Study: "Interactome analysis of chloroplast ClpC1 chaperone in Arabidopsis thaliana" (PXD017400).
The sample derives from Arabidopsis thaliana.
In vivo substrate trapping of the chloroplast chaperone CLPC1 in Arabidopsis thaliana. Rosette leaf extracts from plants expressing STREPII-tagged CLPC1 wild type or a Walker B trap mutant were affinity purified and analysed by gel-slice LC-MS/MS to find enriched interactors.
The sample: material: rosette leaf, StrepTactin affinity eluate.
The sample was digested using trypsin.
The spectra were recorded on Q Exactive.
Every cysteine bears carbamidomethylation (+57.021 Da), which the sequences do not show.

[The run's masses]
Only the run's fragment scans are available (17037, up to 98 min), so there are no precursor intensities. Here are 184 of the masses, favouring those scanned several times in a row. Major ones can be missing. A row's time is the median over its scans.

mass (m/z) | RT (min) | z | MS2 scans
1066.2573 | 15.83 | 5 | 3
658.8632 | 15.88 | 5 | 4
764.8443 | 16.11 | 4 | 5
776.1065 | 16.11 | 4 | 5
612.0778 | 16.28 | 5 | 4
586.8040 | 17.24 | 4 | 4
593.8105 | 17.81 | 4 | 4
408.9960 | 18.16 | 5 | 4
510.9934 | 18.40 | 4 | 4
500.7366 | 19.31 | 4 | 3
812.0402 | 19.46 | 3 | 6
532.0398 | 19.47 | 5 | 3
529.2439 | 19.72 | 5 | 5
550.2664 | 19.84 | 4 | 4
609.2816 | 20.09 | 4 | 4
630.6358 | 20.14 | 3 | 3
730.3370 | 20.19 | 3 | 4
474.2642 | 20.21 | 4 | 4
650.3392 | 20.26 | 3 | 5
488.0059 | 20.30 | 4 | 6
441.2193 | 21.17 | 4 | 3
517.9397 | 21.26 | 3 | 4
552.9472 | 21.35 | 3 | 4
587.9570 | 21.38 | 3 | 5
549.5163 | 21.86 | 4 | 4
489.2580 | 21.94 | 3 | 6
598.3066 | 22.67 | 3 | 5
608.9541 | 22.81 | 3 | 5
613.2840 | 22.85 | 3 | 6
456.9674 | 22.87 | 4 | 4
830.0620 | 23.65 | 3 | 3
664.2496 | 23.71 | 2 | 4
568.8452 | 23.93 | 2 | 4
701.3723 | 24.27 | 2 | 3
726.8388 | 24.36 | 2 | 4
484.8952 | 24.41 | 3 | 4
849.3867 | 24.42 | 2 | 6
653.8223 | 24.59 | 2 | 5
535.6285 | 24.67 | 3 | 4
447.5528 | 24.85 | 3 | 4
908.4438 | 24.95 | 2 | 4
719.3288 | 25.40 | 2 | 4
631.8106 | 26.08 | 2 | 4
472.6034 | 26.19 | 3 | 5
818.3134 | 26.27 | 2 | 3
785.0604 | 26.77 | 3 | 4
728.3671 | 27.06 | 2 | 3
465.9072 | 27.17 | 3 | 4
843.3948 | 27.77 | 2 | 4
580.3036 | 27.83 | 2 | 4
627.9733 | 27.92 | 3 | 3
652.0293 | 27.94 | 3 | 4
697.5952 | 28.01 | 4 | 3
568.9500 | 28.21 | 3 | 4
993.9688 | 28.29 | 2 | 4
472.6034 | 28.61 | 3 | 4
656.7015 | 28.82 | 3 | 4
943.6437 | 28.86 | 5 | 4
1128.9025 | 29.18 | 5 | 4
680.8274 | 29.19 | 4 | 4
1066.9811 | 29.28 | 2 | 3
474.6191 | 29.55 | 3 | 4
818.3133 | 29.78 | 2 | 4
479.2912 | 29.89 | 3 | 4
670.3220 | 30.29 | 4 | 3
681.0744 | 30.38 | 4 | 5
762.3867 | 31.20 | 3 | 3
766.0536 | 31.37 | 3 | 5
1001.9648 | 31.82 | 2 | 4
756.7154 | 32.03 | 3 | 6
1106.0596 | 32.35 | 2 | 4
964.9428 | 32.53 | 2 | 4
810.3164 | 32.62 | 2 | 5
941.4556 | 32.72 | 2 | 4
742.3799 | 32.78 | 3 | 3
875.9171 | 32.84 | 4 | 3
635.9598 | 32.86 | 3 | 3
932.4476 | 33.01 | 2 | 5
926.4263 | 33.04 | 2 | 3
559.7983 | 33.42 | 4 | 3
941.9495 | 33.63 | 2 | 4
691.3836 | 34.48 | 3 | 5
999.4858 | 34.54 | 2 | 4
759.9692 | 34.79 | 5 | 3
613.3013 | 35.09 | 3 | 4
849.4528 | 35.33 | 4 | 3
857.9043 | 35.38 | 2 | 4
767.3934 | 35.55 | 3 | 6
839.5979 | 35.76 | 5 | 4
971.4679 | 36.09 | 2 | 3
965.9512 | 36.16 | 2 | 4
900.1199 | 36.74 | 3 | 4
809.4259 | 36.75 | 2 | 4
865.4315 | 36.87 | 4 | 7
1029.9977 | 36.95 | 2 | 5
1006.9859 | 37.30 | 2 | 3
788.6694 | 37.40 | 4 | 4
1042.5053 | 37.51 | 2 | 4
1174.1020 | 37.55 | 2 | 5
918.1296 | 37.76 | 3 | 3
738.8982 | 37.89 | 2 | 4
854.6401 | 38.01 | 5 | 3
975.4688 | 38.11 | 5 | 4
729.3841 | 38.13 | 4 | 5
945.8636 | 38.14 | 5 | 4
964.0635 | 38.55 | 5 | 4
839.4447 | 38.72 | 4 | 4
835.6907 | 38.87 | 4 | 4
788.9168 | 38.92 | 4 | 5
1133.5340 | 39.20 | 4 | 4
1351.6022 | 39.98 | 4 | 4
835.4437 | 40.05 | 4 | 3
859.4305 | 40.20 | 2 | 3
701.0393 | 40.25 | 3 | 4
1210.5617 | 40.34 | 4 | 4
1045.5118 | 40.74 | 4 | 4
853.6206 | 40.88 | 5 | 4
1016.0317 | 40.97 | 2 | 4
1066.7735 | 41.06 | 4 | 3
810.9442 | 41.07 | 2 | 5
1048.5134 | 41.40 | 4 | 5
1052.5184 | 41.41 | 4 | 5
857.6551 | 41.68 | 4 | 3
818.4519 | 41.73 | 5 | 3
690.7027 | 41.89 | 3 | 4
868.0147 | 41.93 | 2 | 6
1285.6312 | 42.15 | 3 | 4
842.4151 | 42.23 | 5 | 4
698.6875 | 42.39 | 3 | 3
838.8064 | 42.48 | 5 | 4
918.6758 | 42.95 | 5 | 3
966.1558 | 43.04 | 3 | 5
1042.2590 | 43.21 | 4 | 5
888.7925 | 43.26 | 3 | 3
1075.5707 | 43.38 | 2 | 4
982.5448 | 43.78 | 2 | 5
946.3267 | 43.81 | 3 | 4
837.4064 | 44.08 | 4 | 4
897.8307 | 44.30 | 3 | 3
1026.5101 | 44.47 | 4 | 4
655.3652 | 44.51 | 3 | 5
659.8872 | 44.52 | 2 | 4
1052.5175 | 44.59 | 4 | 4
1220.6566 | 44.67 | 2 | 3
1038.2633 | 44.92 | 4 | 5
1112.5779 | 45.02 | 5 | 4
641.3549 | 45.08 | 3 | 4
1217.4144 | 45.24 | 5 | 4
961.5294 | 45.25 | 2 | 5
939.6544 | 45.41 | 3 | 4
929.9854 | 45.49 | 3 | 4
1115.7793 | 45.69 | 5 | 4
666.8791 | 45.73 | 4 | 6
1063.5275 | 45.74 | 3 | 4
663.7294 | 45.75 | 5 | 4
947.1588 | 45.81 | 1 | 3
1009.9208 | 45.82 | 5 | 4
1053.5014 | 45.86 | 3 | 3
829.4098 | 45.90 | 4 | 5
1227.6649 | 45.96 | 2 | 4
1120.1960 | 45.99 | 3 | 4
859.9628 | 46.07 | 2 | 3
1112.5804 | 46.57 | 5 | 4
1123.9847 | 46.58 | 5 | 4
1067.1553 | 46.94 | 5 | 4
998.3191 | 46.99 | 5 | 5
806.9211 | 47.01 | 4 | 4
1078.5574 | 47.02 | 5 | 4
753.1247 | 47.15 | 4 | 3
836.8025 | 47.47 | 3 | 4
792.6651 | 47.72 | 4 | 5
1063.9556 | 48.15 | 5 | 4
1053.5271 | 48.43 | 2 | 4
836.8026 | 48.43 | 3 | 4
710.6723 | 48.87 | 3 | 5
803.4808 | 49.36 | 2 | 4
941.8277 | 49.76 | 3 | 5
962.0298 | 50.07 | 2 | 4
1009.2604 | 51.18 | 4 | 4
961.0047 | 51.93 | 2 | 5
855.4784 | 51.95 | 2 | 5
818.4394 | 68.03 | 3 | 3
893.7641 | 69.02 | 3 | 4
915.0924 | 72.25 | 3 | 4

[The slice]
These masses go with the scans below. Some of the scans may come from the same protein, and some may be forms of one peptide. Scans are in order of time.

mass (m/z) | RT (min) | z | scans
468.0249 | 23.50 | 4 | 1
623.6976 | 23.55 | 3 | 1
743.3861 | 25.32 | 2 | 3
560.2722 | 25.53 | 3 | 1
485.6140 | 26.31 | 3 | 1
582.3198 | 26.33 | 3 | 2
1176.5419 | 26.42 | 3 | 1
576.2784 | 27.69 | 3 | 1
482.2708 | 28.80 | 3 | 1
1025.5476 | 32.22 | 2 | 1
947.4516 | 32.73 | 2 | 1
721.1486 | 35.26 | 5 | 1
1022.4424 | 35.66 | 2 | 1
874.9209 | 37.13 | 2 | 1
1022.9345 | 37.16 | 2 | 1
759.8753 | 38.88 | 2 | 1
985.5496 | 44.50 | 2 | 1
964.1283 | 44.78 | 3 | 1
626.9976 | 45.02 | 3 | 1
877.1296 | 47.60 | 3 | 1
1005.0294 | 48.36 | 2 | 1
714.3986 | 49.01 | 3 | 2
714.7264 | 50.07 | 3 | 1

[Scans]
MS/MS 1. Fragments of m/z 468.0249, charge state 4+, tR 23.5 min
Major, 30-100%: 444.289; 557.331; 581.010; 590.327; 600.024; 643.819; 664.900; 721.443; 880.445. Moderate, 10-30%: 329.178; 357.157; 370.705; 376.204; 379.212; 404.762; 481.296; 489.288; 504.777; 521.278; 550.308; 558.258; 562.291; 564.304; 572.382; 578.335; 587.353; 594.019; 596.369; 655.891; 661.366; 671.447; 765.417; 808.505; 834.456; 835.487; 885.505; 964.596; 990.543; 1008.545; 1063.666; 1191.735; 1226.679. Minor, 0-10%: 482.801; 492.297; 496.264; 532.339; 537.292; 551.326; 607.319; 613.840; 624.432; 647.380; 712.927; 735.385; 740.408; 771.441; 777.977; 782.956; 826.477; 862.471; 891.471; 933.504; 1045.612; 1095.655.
What each peak is: 379.212 [internal IHQ] | 404.762 [y7²⁺] | 444.289 [y4] | 481.296 [y13³⁺] | 482.801 [y9²⁺] | 492.297 [internal IIHQ] | 532.339 [y10²⁺] | 557.331 [y15³⁺] | 572.382 [y5] | 581.010 [y16³⁺] | 587.353 [y11-H2O²⁺] | 596.369 [y11²⁺] | 600.024 [y17³⁺] | 655.891 [y12-H2O²⁺] | 664.900 [y12²⁺] | 671.447 [y6] | 712.927 [y13-NH3²⁺] | 721.443 [y13²⁺] | 777.977 [y14²⁺] | 808.505 [y7] | 826.477 [y15-H2O²⁺] | 835.487 [y15²⁺] | 964.596 [y9] | 1063.666 [y10] | 1191.735 [y11]
Best candidate: AGADIIHQVGVHVKPISK, probability 99%
From: Jacalin-related lectin 36 (JAL36, Q9LIF8)

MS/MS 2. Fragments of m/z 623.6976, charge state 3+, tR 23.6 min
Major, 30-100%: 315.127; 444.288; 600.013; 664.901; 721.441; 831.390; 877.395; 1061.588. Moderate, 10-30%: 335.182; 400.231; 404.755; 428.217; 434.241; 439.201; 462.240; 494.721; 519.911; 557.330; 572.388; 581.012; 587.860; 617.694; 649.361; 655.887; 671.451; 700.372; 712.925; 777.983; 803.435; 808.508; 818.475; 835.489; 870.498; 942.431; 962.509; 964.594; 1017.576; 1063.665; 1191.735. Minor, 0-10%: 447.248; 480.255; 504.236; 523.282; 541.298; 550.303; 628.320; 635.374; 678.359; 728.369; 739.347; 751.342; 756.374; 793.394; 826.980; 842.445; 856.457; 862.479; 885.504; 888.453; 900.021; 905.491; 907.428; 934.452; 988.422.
The same neutral mass as scan 1, in a different charge state and at about the same time. Recurring here: scan 1's y10, y11, y12²⁺, y13²⁺, y14²⁺, y15²⁺, y15³⁺ and y16³⁺.
What each peak is: 315.127 [b4] | 404.755 [y7²⁺] | 428.217 [b5] | 444.288 [y4] | 523.282 [b6-H2O] | 541.298 [b6] | 557.330 [y15³⁺] | 572.388 [y5] | 581.012 [y16³⁺] | 587.860 [y11-NH3²⁺] | 617.694 [precursor-H2O³⁺] | 649.361 [b13²⁺] | 655.887 [y12-H2O²⁺] | 664.901 [y12²⁺] | 671.451 [y6] | 678.359 [b7] | 712.925 [y13-NH3²⁺] | 721.441 [y13²⁺] | 777.983 [y14²⁺] | 808.508 [y7] | 818.475 [b16²⁺] | 826.980 [y15-NH3²⁺] | 835.489 [y15²⁺] | 888.453 [b9-NH3] | 905.491 [b9] | 962.509 [b10] | 964.594 [y9] | 1061.588 [b11] | 1063.665 [y10] | 1191.735 [y11]
Best candidate: AGADIIHQVGVHVKPISK, probability 99%
From: Jacalin-related lectin 36 (JAL36, Q9LIF8)

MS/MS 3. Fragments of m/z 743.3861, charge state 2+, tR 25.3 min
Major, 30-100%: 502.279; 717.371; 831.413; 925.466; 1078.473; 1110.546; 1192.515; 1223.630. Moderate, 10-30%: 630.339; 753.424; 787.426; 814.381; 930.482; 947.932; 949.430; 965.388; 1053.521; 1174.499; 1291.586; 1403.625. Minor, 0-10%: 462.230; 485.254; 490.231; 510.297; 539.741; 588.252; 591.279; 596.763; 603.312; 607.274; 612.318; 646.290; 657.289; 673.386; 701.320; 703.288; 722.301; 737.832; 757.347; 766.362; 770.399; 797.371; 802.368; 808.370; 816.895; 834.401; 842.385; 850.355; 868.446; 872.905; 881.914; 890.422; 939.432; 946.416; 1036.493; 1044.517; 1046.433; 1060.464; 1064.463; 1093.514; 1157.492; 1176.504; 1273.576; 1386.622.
What each peak is: 510.297 [y4] | 603.312 [y12-H2O²⁺] | 612.318 [y12²⁺] | 753.424 [y7] | 802.368 [b8-H2O] | 868.446 [y8] | 925.466 [y9] | 1036.493 [y10-NH3] | 1053.521 [y10] | 1093.514 [y11-NH3] | 1110.546 [y11] | 1223.630 [y12]
Best candidate: VYIGQGDSGVTYVK, probability 99%
From: Jacalin-related lectin 36 (JAL36, Q9LIF8)

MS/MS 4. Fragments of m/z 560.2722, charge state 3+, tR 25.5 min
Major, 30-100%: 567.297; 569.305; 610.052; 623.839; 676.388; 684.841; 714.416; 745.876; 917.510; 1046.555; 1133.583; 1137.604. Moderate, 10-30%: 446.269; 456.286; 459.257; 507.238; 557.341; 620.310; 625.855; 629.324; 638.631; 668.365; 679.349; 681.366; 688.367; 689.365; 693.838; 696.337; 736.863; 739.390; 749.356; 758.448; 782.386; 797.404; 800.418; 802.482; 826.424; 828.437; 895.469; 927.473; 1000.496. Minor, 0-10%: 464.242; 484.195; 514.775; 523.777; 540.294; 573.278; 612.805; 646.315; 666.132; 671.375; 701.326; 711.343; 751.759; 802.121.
What each peak is: 459.257 [y8²⁺] | 514.775 [y9-H2O²⁺] | 523.777 [y9²⁺] | 567.297 [y10²⁺] | 623.839 [y11²⁺] | 679.349 [y12-H2O²⁺] | 688.367 [y12²⁺] | 736.863 [y13-H2O²⁺] | 745.876 [y13²⁺] | 802.482 [y7] | 917.510 [y8] | 1046.555 [y9] | 1133.583 [y10]
Best candidate: GMDELSEDDKLTVAR, probability 99%
From: ATP synthase subunit beta-1, mitochondrial (At5g08670, P83483) (or a close relative)

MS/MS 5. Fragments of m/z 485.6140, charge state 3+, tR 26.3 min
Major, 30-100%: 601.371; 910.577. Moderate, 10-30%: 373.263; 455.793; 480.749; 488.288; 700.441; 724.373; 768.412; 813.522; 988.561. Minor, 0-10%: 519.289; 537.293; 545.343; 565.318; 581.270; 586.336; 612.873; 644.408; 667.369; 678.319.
What each peak is: 455.793 [y8²⁺] | 488.288 [y4] | 601.371 [y5] | 612.873 [y11²⁺] | 700.441 [y6] | 813.522 [y7] | 910.577 [y8]
Best candidate: TEEGKPLVLDVVR, probability 99%
From: Aspartate aminotransferase, cytoplasmic isozyme 1 (ASP2, P46645) (or a close relative)

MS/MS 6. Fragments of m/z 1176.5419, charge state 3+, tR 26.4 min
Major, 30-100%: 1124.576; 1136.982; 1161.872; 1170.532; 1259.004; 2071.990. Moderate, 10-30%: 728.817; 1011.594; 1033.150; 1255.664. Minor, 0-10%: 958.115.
What each peak is: 728.817 [b12²⁺] | 1011.594 [y10] | 1136.982 [b19²⁺] | 1170.532 [precursor-H2O³⁺] | 1255.664 [y12] | 1259.004 [b21²⁺] | 2071.990 [y19]
Best candidate: (ac)-ASTEPERENREDETEVNEDEDTGAQVAPIVR, probability 60%; or something else, probability 40%
From: Ran-binding protein 1 homolog c (RANBP1C, P92985), if the peptide is right

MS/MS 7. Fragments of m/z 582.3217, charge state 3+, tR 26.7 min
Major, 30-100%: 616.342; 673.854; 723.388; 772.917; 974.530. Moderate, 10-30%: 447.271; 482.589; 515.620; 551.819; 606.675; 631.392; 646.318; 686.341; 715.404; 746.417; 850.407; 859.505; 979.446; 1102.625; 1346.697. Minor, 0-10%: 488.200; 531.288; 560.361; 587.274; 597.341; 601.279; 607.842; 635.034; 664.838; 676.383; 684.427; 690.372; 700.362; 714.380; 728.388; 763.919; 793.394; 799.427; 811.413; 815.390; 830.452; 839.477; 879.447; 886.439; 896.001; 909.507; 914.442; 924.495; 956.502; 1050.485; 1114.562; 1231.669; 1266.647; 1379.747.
What each peak is: 447.271 [y4] | 488.200 [internal DEKD] | 515.620 [y14³⁺] | 551.819 [y10²⁺] | 560.361 [y5] | 616.342 [y11²⁺] | 631.392 [y6] | 664.838 [y12-H2O²⁺] | 673.854 [y12²⁺] | 714.380 [y13-H2O²⁺] | 723.388 [y13²⁺] | 746.417 [y7] | 763.919 [y14-H2O²⁺] | 772.917 [y14²⁺] | 859.505 [y8] | 974.530 [y9] | 1102.625 [y10] | 1114.562 [b10] | 1231.669 [y11] | 1346.697 [y12]
Best candidate: SIVVDEKDLDALKGSR, probability 99%
From: Vicilin-like seed storage protein At2g18540 (At2g18540, F4IQK5)

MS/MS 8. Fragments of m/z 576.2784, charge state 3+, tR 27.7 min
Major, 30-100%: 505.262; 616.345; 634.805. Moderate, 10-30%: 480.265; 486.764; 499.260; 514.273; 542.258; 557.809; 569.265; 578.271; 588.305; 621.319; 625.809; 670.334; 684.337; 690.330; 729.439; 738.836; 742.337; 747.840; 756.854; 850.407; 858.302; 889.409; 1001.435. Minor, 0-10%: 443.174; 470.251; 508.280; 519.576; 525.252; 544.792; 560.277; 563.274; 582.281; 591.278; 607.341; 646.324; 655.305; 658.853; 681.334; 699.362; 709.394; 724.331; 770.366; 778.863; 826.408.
What each peak is: no ion series assigned
Best candidate: not identified

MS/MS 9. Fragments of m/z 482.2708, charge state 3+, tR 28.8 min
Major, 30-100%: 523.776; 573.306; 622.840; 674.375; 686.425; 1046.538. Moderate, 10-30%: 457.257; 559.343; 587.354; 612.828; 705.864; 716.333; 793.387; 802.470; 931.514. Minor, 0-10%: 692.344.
Compared with scan 7, the neutral mass is about 300.15 Da lighter. Moved by the same mass: scan 7's y8 to 559.343 (y5 here), y9 to 674.375 (y6 here), y10 to 802.470 (y7 here), y11 to 931.514 (y8 here), y12 to 1046.538 (y9 here).
What each peak is: 457.257 [y8-H2O²⁺] | 523.776 [y9²⁺] | 559.343 [y5] | 573.306 [y10²⁺] | 622.840 [y11²⁺] | 674.375 [y6] | 802.470 [y7] | 931.514 [y8] | 1046.538 [y9]
Best candidate: SIVVDEKDLDALK, probability 99%
From: Vicilin-like seed storage protein At2g18540 (At2g18540, F4IQK5)

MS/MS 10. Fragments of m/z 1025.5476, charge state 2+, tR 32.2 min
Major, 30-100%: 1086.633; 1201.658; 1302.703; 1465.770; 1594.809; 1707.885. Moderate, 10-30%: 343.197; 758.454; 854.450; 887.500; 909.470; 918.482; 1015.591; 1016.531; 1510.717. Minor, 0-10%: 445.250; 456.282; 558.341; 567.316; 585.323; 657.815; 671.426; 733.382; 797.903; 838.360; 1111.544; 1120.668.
What each peak is: 343.197 [b3] | 445.250 [y4] | 456.282 [b4] | 558.341 [y5] | 567.316 [b5-H2O] | 585.323 [b5] | 671.426 [y6] | 733.382 [y13²⁺] | 758.454 [y7] | 797.903 [y14²⁺] | 854.450 [y15²⁺] | 887.500 [y8] | 909.470 [y16-H2O²⁺] | 918.482 [y16²⁺] | 1015.591 [y9] | 1016.531 [precursor-H2O²⁺] | 1086.633 [y10] | 1201.658 [y11] | 1302.703 [y12] | 1465.770 [y13] | 1594.809 [y14] | 1707.885 [y15]
Best candidate: TIQLEYTDAKESLLQAAR, probability 99%
From: 26S proteasome non-ATPase regulatory subunit 3 homolog A (RPN3A, Q9LNU4) (or a close relative)

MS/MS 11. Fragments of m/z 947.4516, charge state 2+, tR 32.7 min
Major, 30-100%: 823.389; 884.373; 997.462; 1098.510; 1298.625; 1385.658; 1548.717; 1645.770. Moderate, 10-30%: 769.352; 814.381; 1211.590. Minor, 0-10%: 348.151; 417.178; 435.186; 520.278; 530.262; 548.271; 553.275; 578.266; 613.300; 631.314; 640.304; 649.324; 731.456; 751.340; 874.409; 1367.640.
What each peak is: 435.186 [internal PYSS] | 548.271 [internal PYSSL] | 553.275 [y4] | 578.266 [b5-H2O] | 640.304 [y5] | 649.324 [internal PYSSLT] | 751.340 [y6-H2O] | 769.352 [y6] | 814.381 [y14-H2O²⁺] | 823.389 [y14²⁺] | 884.373 [y7] | 997.462 [y8] | 1098.510 [y9] | 1211.590 [y10] | 1298.625 [y11] | 1367.640 [y12-H2O] | 1385.658 [y12] | 1548.717 [y13] | 1645.770 [y14]
Best candidate: FTPYSSLTLDESYQSR, probability 99%
From: Hydroxymethylglutaryl-CoA synthase (HMGS, P54873)

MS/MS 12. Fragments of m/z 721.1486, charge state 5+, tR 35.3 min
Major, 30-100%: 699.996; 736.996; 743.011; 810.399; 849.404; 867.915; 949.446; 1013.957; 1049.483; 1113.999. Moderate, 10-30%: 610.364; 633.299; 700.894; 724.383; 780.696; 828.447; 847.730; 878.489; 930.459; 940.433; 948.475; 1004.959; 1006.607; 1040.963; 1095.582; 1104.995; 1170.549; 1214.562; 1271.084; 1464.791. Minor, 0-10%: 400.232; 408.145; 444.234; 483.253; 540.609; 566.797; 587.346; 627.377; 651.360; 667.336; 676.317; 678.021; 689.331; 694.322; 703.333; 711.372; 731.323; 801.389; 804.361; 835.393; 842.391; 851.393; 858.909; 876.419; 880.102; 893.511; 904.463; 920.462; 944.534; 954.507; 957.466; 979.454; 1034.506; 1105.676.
What each peak is: 408.145 [internal YED] | 483.253 [y13³⁺] | 540.609 [y15³⁺] | 587.346 [y6] | 633.299 [y17³⁺] | 676.317 [y18³⁺] | 699.996 [y19³⁺] | 724.383 [y13²⁺] | 743.011 [y20³⁺] | 780.696 [y21³⁺] | 801.389 [y15-H2O²⁺] | 810.399 [y15²⁺] | 847.730 [y23³⁺] | 849.404 [b7] | 858.909 [y16-H2O²⁺] | 867.915 [y16²⁺] | 930.459 [b8-H2O] | 940.433 [y17-H2O²⁺] | 948.475 [b8] | 949.446 [y17²⁺] | 1004.959 [y18-H2O²⁺] | 1013.957 [y18²⁺] | 1040.963 [y19-NH3²⁺] | 1049.483 [y19²⁺] | 1095.582 [y10] | 1104.995 [y20-H2O²⁺] | 1113.999 [y20²⁺] | 1170.549 [y21²⁺] | 1271.084 [y23²⁺]
Best candidate: VQITYEDVINSIEAEYDGDTHNPHHHGTPGKK, probability 90%
From: Jacalin-related lectin 36 (JAL36, Q9LIF8)

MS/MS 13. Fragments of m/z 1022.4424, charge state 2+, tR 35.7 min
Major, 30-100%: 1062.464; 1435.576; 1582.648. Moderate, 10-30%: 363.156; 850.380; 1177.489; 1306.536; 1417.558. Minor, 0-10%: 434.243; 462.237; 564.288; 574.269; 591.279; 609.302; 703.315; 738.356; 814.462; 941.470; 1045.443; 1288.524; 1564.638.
What each peak is: 434.243 [a4] | 462.237 [b4] | 574.269 [y5] | 609.302 [b5] | 703.315 [y6] | 738.356 [b6] | 850.380 [y7] | 1045.443 [y9-NH3] | 1062.464 [y9] | 1177.489 [y10] | 1288.524 [y11-H2O] | 1306.536 [y11] | 1417.558 [y12-H2O] | 1435.576 [y12] | 1564.638 [y13-H2O] | 1582.648 [y13]
Best candidate: TFNVFEEDPDFENNNGR, probability 99%
From: Vicilin-like seed storage protein At2g18540 (At2g18540, F4IQK5)

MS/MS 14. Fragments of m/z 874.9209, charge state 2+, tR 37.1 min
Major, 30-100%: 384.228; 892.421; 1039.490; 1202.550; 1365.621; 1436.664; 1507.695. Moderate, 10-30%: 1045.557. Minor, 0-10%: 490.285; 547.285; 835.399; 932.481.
What each peak is: no ion series assigned
Best candidate: none found

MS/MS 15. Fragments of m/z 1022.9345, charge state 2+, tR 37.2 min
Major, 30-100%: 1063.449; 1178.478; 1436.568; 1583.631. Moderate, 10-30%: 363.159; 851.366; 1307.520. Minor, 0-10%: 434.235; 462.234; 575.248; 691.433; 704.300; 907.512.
Compared with scan 13, this peptide measures about 0.98 Da heavier. Shared peaks include that scan's b4. Moved by the same mass: that scan's y5 to 575.248, y6 to 704.300, y7 to 851.366, y9 to 1063.449, y10 to 1178.478.
What each peak is: 462.234 [b4] | 575.248 [y5] | 704.300 [y6] | 851.366 [y7] | 1063.449 [y9] | 1178.478 [y10] | 1307.520 [y11] | 1436.568 [y12] | 1583.631 [y13]
Best candidate: TFNVFEEDPDFENNN(deam)GR, probability 70%; or TFNVFEEDPDFEN(deam)NNGR, probability 15%; or TFNVFEEDPDFENN(deam)NGR, probability 15%
From: Vicilin-like seed storage protein At2g18540 (At2g18540, F4IQK5)

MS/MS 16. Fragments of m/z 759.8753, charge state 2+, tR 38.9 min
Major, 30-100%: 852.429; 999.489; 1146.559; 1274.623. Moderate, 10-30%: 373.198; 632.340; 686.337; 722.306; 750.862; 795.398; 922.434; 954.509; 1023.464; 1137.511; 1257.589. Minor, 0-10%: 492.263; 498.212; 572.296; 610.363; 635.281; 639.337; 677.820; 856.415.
What each peak is: 632.340 [y5] | 677.820 [y11-NH3²⁺] | 686.337 [y11²⁺] | 750.862 [precursor-H2O²⁺] | 795.398 [y6] | 852.429 [y7] | 999.489 [y8] | 1146.559 [y9] | 1257.589 [y10-NH3] | 1274.623 [y10]
Best candidate: FPQFFGYSLQER, probability 99%
From: Transcription termination factor MTERF5, chloroplastic (MTERF5, F4JVI3)

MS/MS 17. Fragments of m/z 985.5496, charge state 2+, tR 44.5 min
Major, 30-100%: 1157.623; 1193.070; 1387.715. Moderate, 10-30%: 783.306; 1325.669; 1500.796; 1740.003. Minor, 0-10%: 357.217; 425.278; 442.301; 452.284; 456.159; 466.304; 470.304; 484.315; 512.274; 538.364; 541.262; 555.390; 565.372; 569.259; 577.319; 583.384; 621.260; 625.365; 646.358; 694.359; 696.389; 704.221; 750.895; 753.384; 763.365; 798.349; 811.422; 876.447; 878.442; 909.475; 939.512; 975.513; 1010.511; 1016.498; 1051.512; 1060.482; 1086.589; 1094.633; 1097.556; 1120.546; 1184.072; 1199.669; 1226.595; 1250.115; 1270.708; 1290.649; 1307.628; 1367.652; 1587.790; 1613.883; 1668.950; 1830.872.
What each peak is: 357.217 [b4] | 425.278 [internal LLPT] | 442.301 [a5] | 452.284 [b5-H2O] | 470.304 [b5] | 512.274 [internal PTDVV] | 555.390 [a6] | 565.372 [b6-H2O] | 583.384 [b6] | 694.359 [y13²⁺] | 750.895 [y14²⁺] | 763.365 [y7] | 876.447 [y8] | 975.513 [y9] | 1094.633 [b11] | 1290.649 [y12] | 1387.715 [y13] | 1500.796 [y14] | 1613.883 [y15] | 1668.950 [b16] | 1740.003 [b17]
Best candidate: GVSLLLPTDVVIADKFAPD, probability 99%
From: Phosphoglycerate kinase 2, chloroplastic (At1g56190, P50318) (or a close relative)

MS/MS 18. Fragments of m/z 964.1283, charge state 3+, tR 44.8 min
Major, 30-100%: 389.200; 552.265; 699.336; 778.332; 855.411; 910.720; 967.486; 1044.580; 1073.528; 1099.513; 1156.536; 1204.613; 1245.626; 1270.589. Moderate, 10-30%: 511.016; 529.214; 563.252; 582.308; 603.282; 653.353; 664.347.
What each peak is: 552.265 [y4] | 563.252 [b5] | 699.336 [y5] | 855.411 [y7] | 1099.513 [y9] | 1156.536 [y10] | 1270.589 [y11]
Best candidate: TFNEALDTTQTVIWNGPM(ox)GVFEFEK, probability 90%
From: Phosphoglycerate kinase 2, chloroplastic (At1g56190, P50318)

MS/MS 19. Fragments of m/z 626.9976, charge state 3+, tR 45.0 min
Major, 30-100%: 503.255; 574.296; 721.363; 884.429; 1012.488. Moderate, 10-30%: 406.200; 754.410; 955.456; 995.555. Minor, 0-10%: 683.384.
What each peak is: 406.200 [y4] | 503.255 [y5] | 574.296 [y6] | 721.363 [y7] | 754.410 [b8] | 884.429 [y8] | 955.456 [y9] | 995.555 [b11] | 1012.488 [y10]
Best candidate: VGGELLNALGAYFAPSSGR, probability 99%
From: Jacalin-related lectin 36 (JAL36, Q9LIF8)

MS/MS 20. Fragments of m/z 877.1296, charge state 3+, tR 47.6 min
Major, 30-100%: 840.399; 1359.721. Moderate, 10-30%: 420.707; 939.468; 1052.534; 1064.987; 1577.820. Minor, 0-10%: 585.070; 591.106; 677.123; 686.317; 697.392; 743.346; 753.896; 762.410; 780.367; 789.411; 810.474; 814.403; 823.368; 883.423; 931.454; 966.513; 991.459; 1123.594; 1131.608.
What each peak is: 420.707 [y8²⁺] | 686.317 [y6] | 697.392 [b7] | 743.346 [y7] | 753.896 [b14²⁺] | 789.411 [b15²⁺] | 810.474 [b8] | 814.403 [y15-H2O²⁺] | 823.368 [y8-NH3] | 840.399 [y8] | 939.468 [y9] | 966.513 [b10-H2O] | 1052.534 [y10] | 1123.594 [y11] | 1131.608 [b11] | 1359.721 [b13] | 1577.820 [b15]
Best candidate: (pyro)-QKLTGSVLSSFLDFALVPGSEAHSR, probability 90%
From: 26S proteasome non-ATPase regulatory subunit 3 homolog A (RPN3A, Q9LNU4)

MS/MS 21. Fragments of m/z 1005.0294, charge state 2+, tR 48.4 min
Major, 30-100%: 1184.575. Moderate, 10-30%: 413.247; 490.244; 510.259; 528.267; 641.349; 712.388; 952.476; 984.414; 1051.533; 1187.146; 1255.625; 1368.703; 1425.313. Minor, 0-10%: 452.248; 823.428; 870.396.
What each peak is: 413.247 [b4] | 490.244 [y4] | 510.259 [b5-H2O] | 528.267 [b5] | 641.349 [b6] | 1184.575 [y10] | 1255.625 [y11] | 1368.703 [y12]
Best candidate: EGIIDLLAPGTYYLKEVD, probability 90%
From: Hydroxymethylglutaryl-CoA synthase (HMGS, P54873)

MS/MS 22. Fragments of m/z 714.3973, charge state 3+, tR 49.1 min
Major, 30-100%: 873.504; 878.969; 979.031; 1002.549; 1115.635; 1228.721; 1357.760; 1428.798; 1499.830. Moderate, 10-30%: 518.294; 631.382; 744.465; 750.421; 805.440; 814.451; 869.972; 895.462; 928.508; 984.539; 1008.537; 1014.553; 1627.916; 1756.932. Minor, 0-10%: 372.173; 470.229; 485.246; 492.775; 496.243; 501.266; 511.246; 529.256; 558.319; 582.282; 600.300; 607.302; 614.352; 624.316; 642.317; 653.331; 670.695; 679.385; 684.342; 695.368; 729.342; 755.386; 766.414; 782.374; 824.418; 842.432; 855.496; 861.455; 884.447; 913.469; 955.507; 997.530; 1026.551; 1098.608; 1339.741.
What each peak is: 492.775 [y8-H2O²⁺] | 501.266 [y4-NH3] | 518.294 [y4] | 558.319 [y9²⁺] | 614.352 [y5-NH3] | 631.382 [y5] | 679.385 [y11²⁺] | 695.368 [b7-H2O] | 744.465 [y6] | 750.421 [y13²⁺] | 766.414 [b8-H2O] | 805.440 [y14-H2O²⁺] | 814.451 [y14²⁺] | 855.496 [y7-H2O] | 869.972 [y15-H2O²⁺] | 873.504 [y7] | 878.969 [y15²⁺] | 895.462 [b9-H2O] | 913.469 [b9] | 928.508 [y16²⁺] | 979.031 [y17²⁺] | 984.539 [y8-H2O] | 1002.549 [y8] | 1008.537 [b10-H2O] | 1014.553 [y18²⁺] | 1026.551 [b10] | 1098.608 [y9-NH3] | 1115.635 [y9] | 1228.721 [y10] | 1339.741 [y11-H2O] | 1357.760 [y11] | 1428.798 [y12] | 1499.830 [y13] | 1756.932 [y15]
Best candidate: IATVEQAAELIEELINEKK, probability 99%
From: Acyl carrier protein 1, chloroplastic (ACP1, P11829)

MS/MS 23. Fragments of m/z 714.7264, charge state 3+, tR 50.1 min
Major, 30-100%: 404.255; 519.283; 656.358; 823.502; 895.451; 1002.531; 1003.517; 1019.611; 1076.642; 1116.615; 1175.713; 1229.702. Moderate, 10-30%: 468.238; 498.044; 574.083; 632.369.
Compared with scan 22, this peptide measures about 0.99 Da heavier. Moved by the same mass: that scan's y4 to 519.283, y5 to 632.369, y8 to 1003.517, y9 to 1116.615, y10 to 1229.702.
What each peak is: 404.255 [y3] | 519.283 [y4] | 632.369 [y5] | 895.451 [b9-H2O] | 1003.517 [y8] | 1116.615 [y9] | 1229.702 [y10]
Best candidate: IATVEQAAELIEELIN(deam)EKK, probability 90%
From: Acyl carrier protein 1, chloroplastic (ACP1, P11829)

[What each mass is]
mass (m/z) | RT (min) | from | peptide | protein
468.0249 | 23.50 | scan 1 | AGADIIHQVGVHVKPISK | JAL36
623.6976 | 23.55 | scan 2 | AGADIIHQVGVHVKPISK | JAL36
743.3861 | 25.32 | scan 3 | VYIGQGDSGVTYVK | JAL36
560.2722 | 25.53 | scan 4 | GMDELSEDDKLTVAR | At5g08670 (or a close relative)
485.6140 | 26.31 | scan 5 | TEEGKPLVLDVVR | ASP2 (or a close relative)
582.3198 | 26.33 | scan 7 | SIVVDEKDLDALKGSR | At2g18540
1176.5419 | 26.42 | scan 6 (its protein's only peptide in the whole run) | (ac)-ASTEPERENREDETEVNEDEDTGAQVAPIVR (uncertain) | RANBP1C, if the peptide is right (rests on one peptide)
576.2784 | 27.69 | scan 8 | unknown | -
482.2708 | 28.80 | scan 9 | SIVVDEKDLDALK | At2g18540
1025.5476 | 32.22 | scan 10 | TIQLEYTDAKESLLQAAR | RPN3A (or a close relative)
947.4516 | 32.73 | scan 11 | FTPYSSLTLDESYQSR | HMGS
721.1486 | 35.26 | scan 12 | VQITYEDVINSIEAEYDGDTHNPHHHGTPGKK | JAL36
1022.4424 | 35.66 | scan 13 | TFNVFEEDPDFENNNGR | At2g18540
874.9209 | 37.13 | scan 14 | unknown | -
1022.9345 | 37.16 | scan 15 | TFNVFEEDPDFENNN(deam)GR (site uncertain) | At2g18540
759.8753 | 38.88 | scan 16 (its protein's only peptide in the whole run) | FPQFFGYSLQER | MTERF5 (rests on one peptide)
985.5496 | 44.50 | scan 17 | GVSLLLPTDVVIADKFAPD | At1g56190 (or a close relative)
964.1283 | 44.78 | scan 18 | TFNEALDTTQTVIWNGPM(ox)GVFEFEK | At1g56190
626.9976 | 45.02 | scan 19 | VGGELLNALGAYFAPSSGR | JAL36
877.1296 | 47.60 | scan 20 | (pyro)-QKLTGSVLSSFLDFALVPGSEAHSR | RPN3A
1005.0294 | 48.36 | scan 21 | EGIIDLLAPGTYYLKEVD | HMGS
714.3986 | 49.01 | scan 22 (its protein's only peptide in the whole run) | IATVEQAAELIEELINEKK | ACP1 (rests on one peptide)
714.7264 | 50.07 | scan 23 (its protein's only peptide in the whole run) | IATVEQAAELIEELIN(deam)EKK | ACP1 (rests on one peptide)

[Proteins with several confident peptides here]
- Scans 1, 2, 3, 12 and 19: 4 peptides of Jacalin-related lectin 36 (JAL36, Q9LIF8). These scans cover residues 19-50, 170-183, 275-293 and 443-460 of its 460 residues.
- Scans 7, 9, 13 and 15: 3 peptides of Vicilin-like seed storage protein At2g18540 (At2g18540, F4IQK5). These scans cover residues 246-278 of its 707 residues.
- Scans 10 and 20: 2 peptides of 26S proteasome non-ATPase regulatory subunit 3 homolog A (RPN3A, Q9LNU4). These scans cover residues 59-83 and 251-268 of its 488 residues. 1 of the peptides could also come from a close relative.
- Scans 11 and 21: 2 peptides of Hydroxymethylglutaryl-CoA synthase (HMGS, P54873). These scans cover residues 281-296 and 424-441 of its 461 residues.
- Scans 17 and 18: 2 peptides of Phosphoglycerate kinase 2, chloroplastic (At1g56190, P50318). These scans cover residues 334-352 and 379-403 of its 478 residues. 1 of the peptides could also come from a close relative.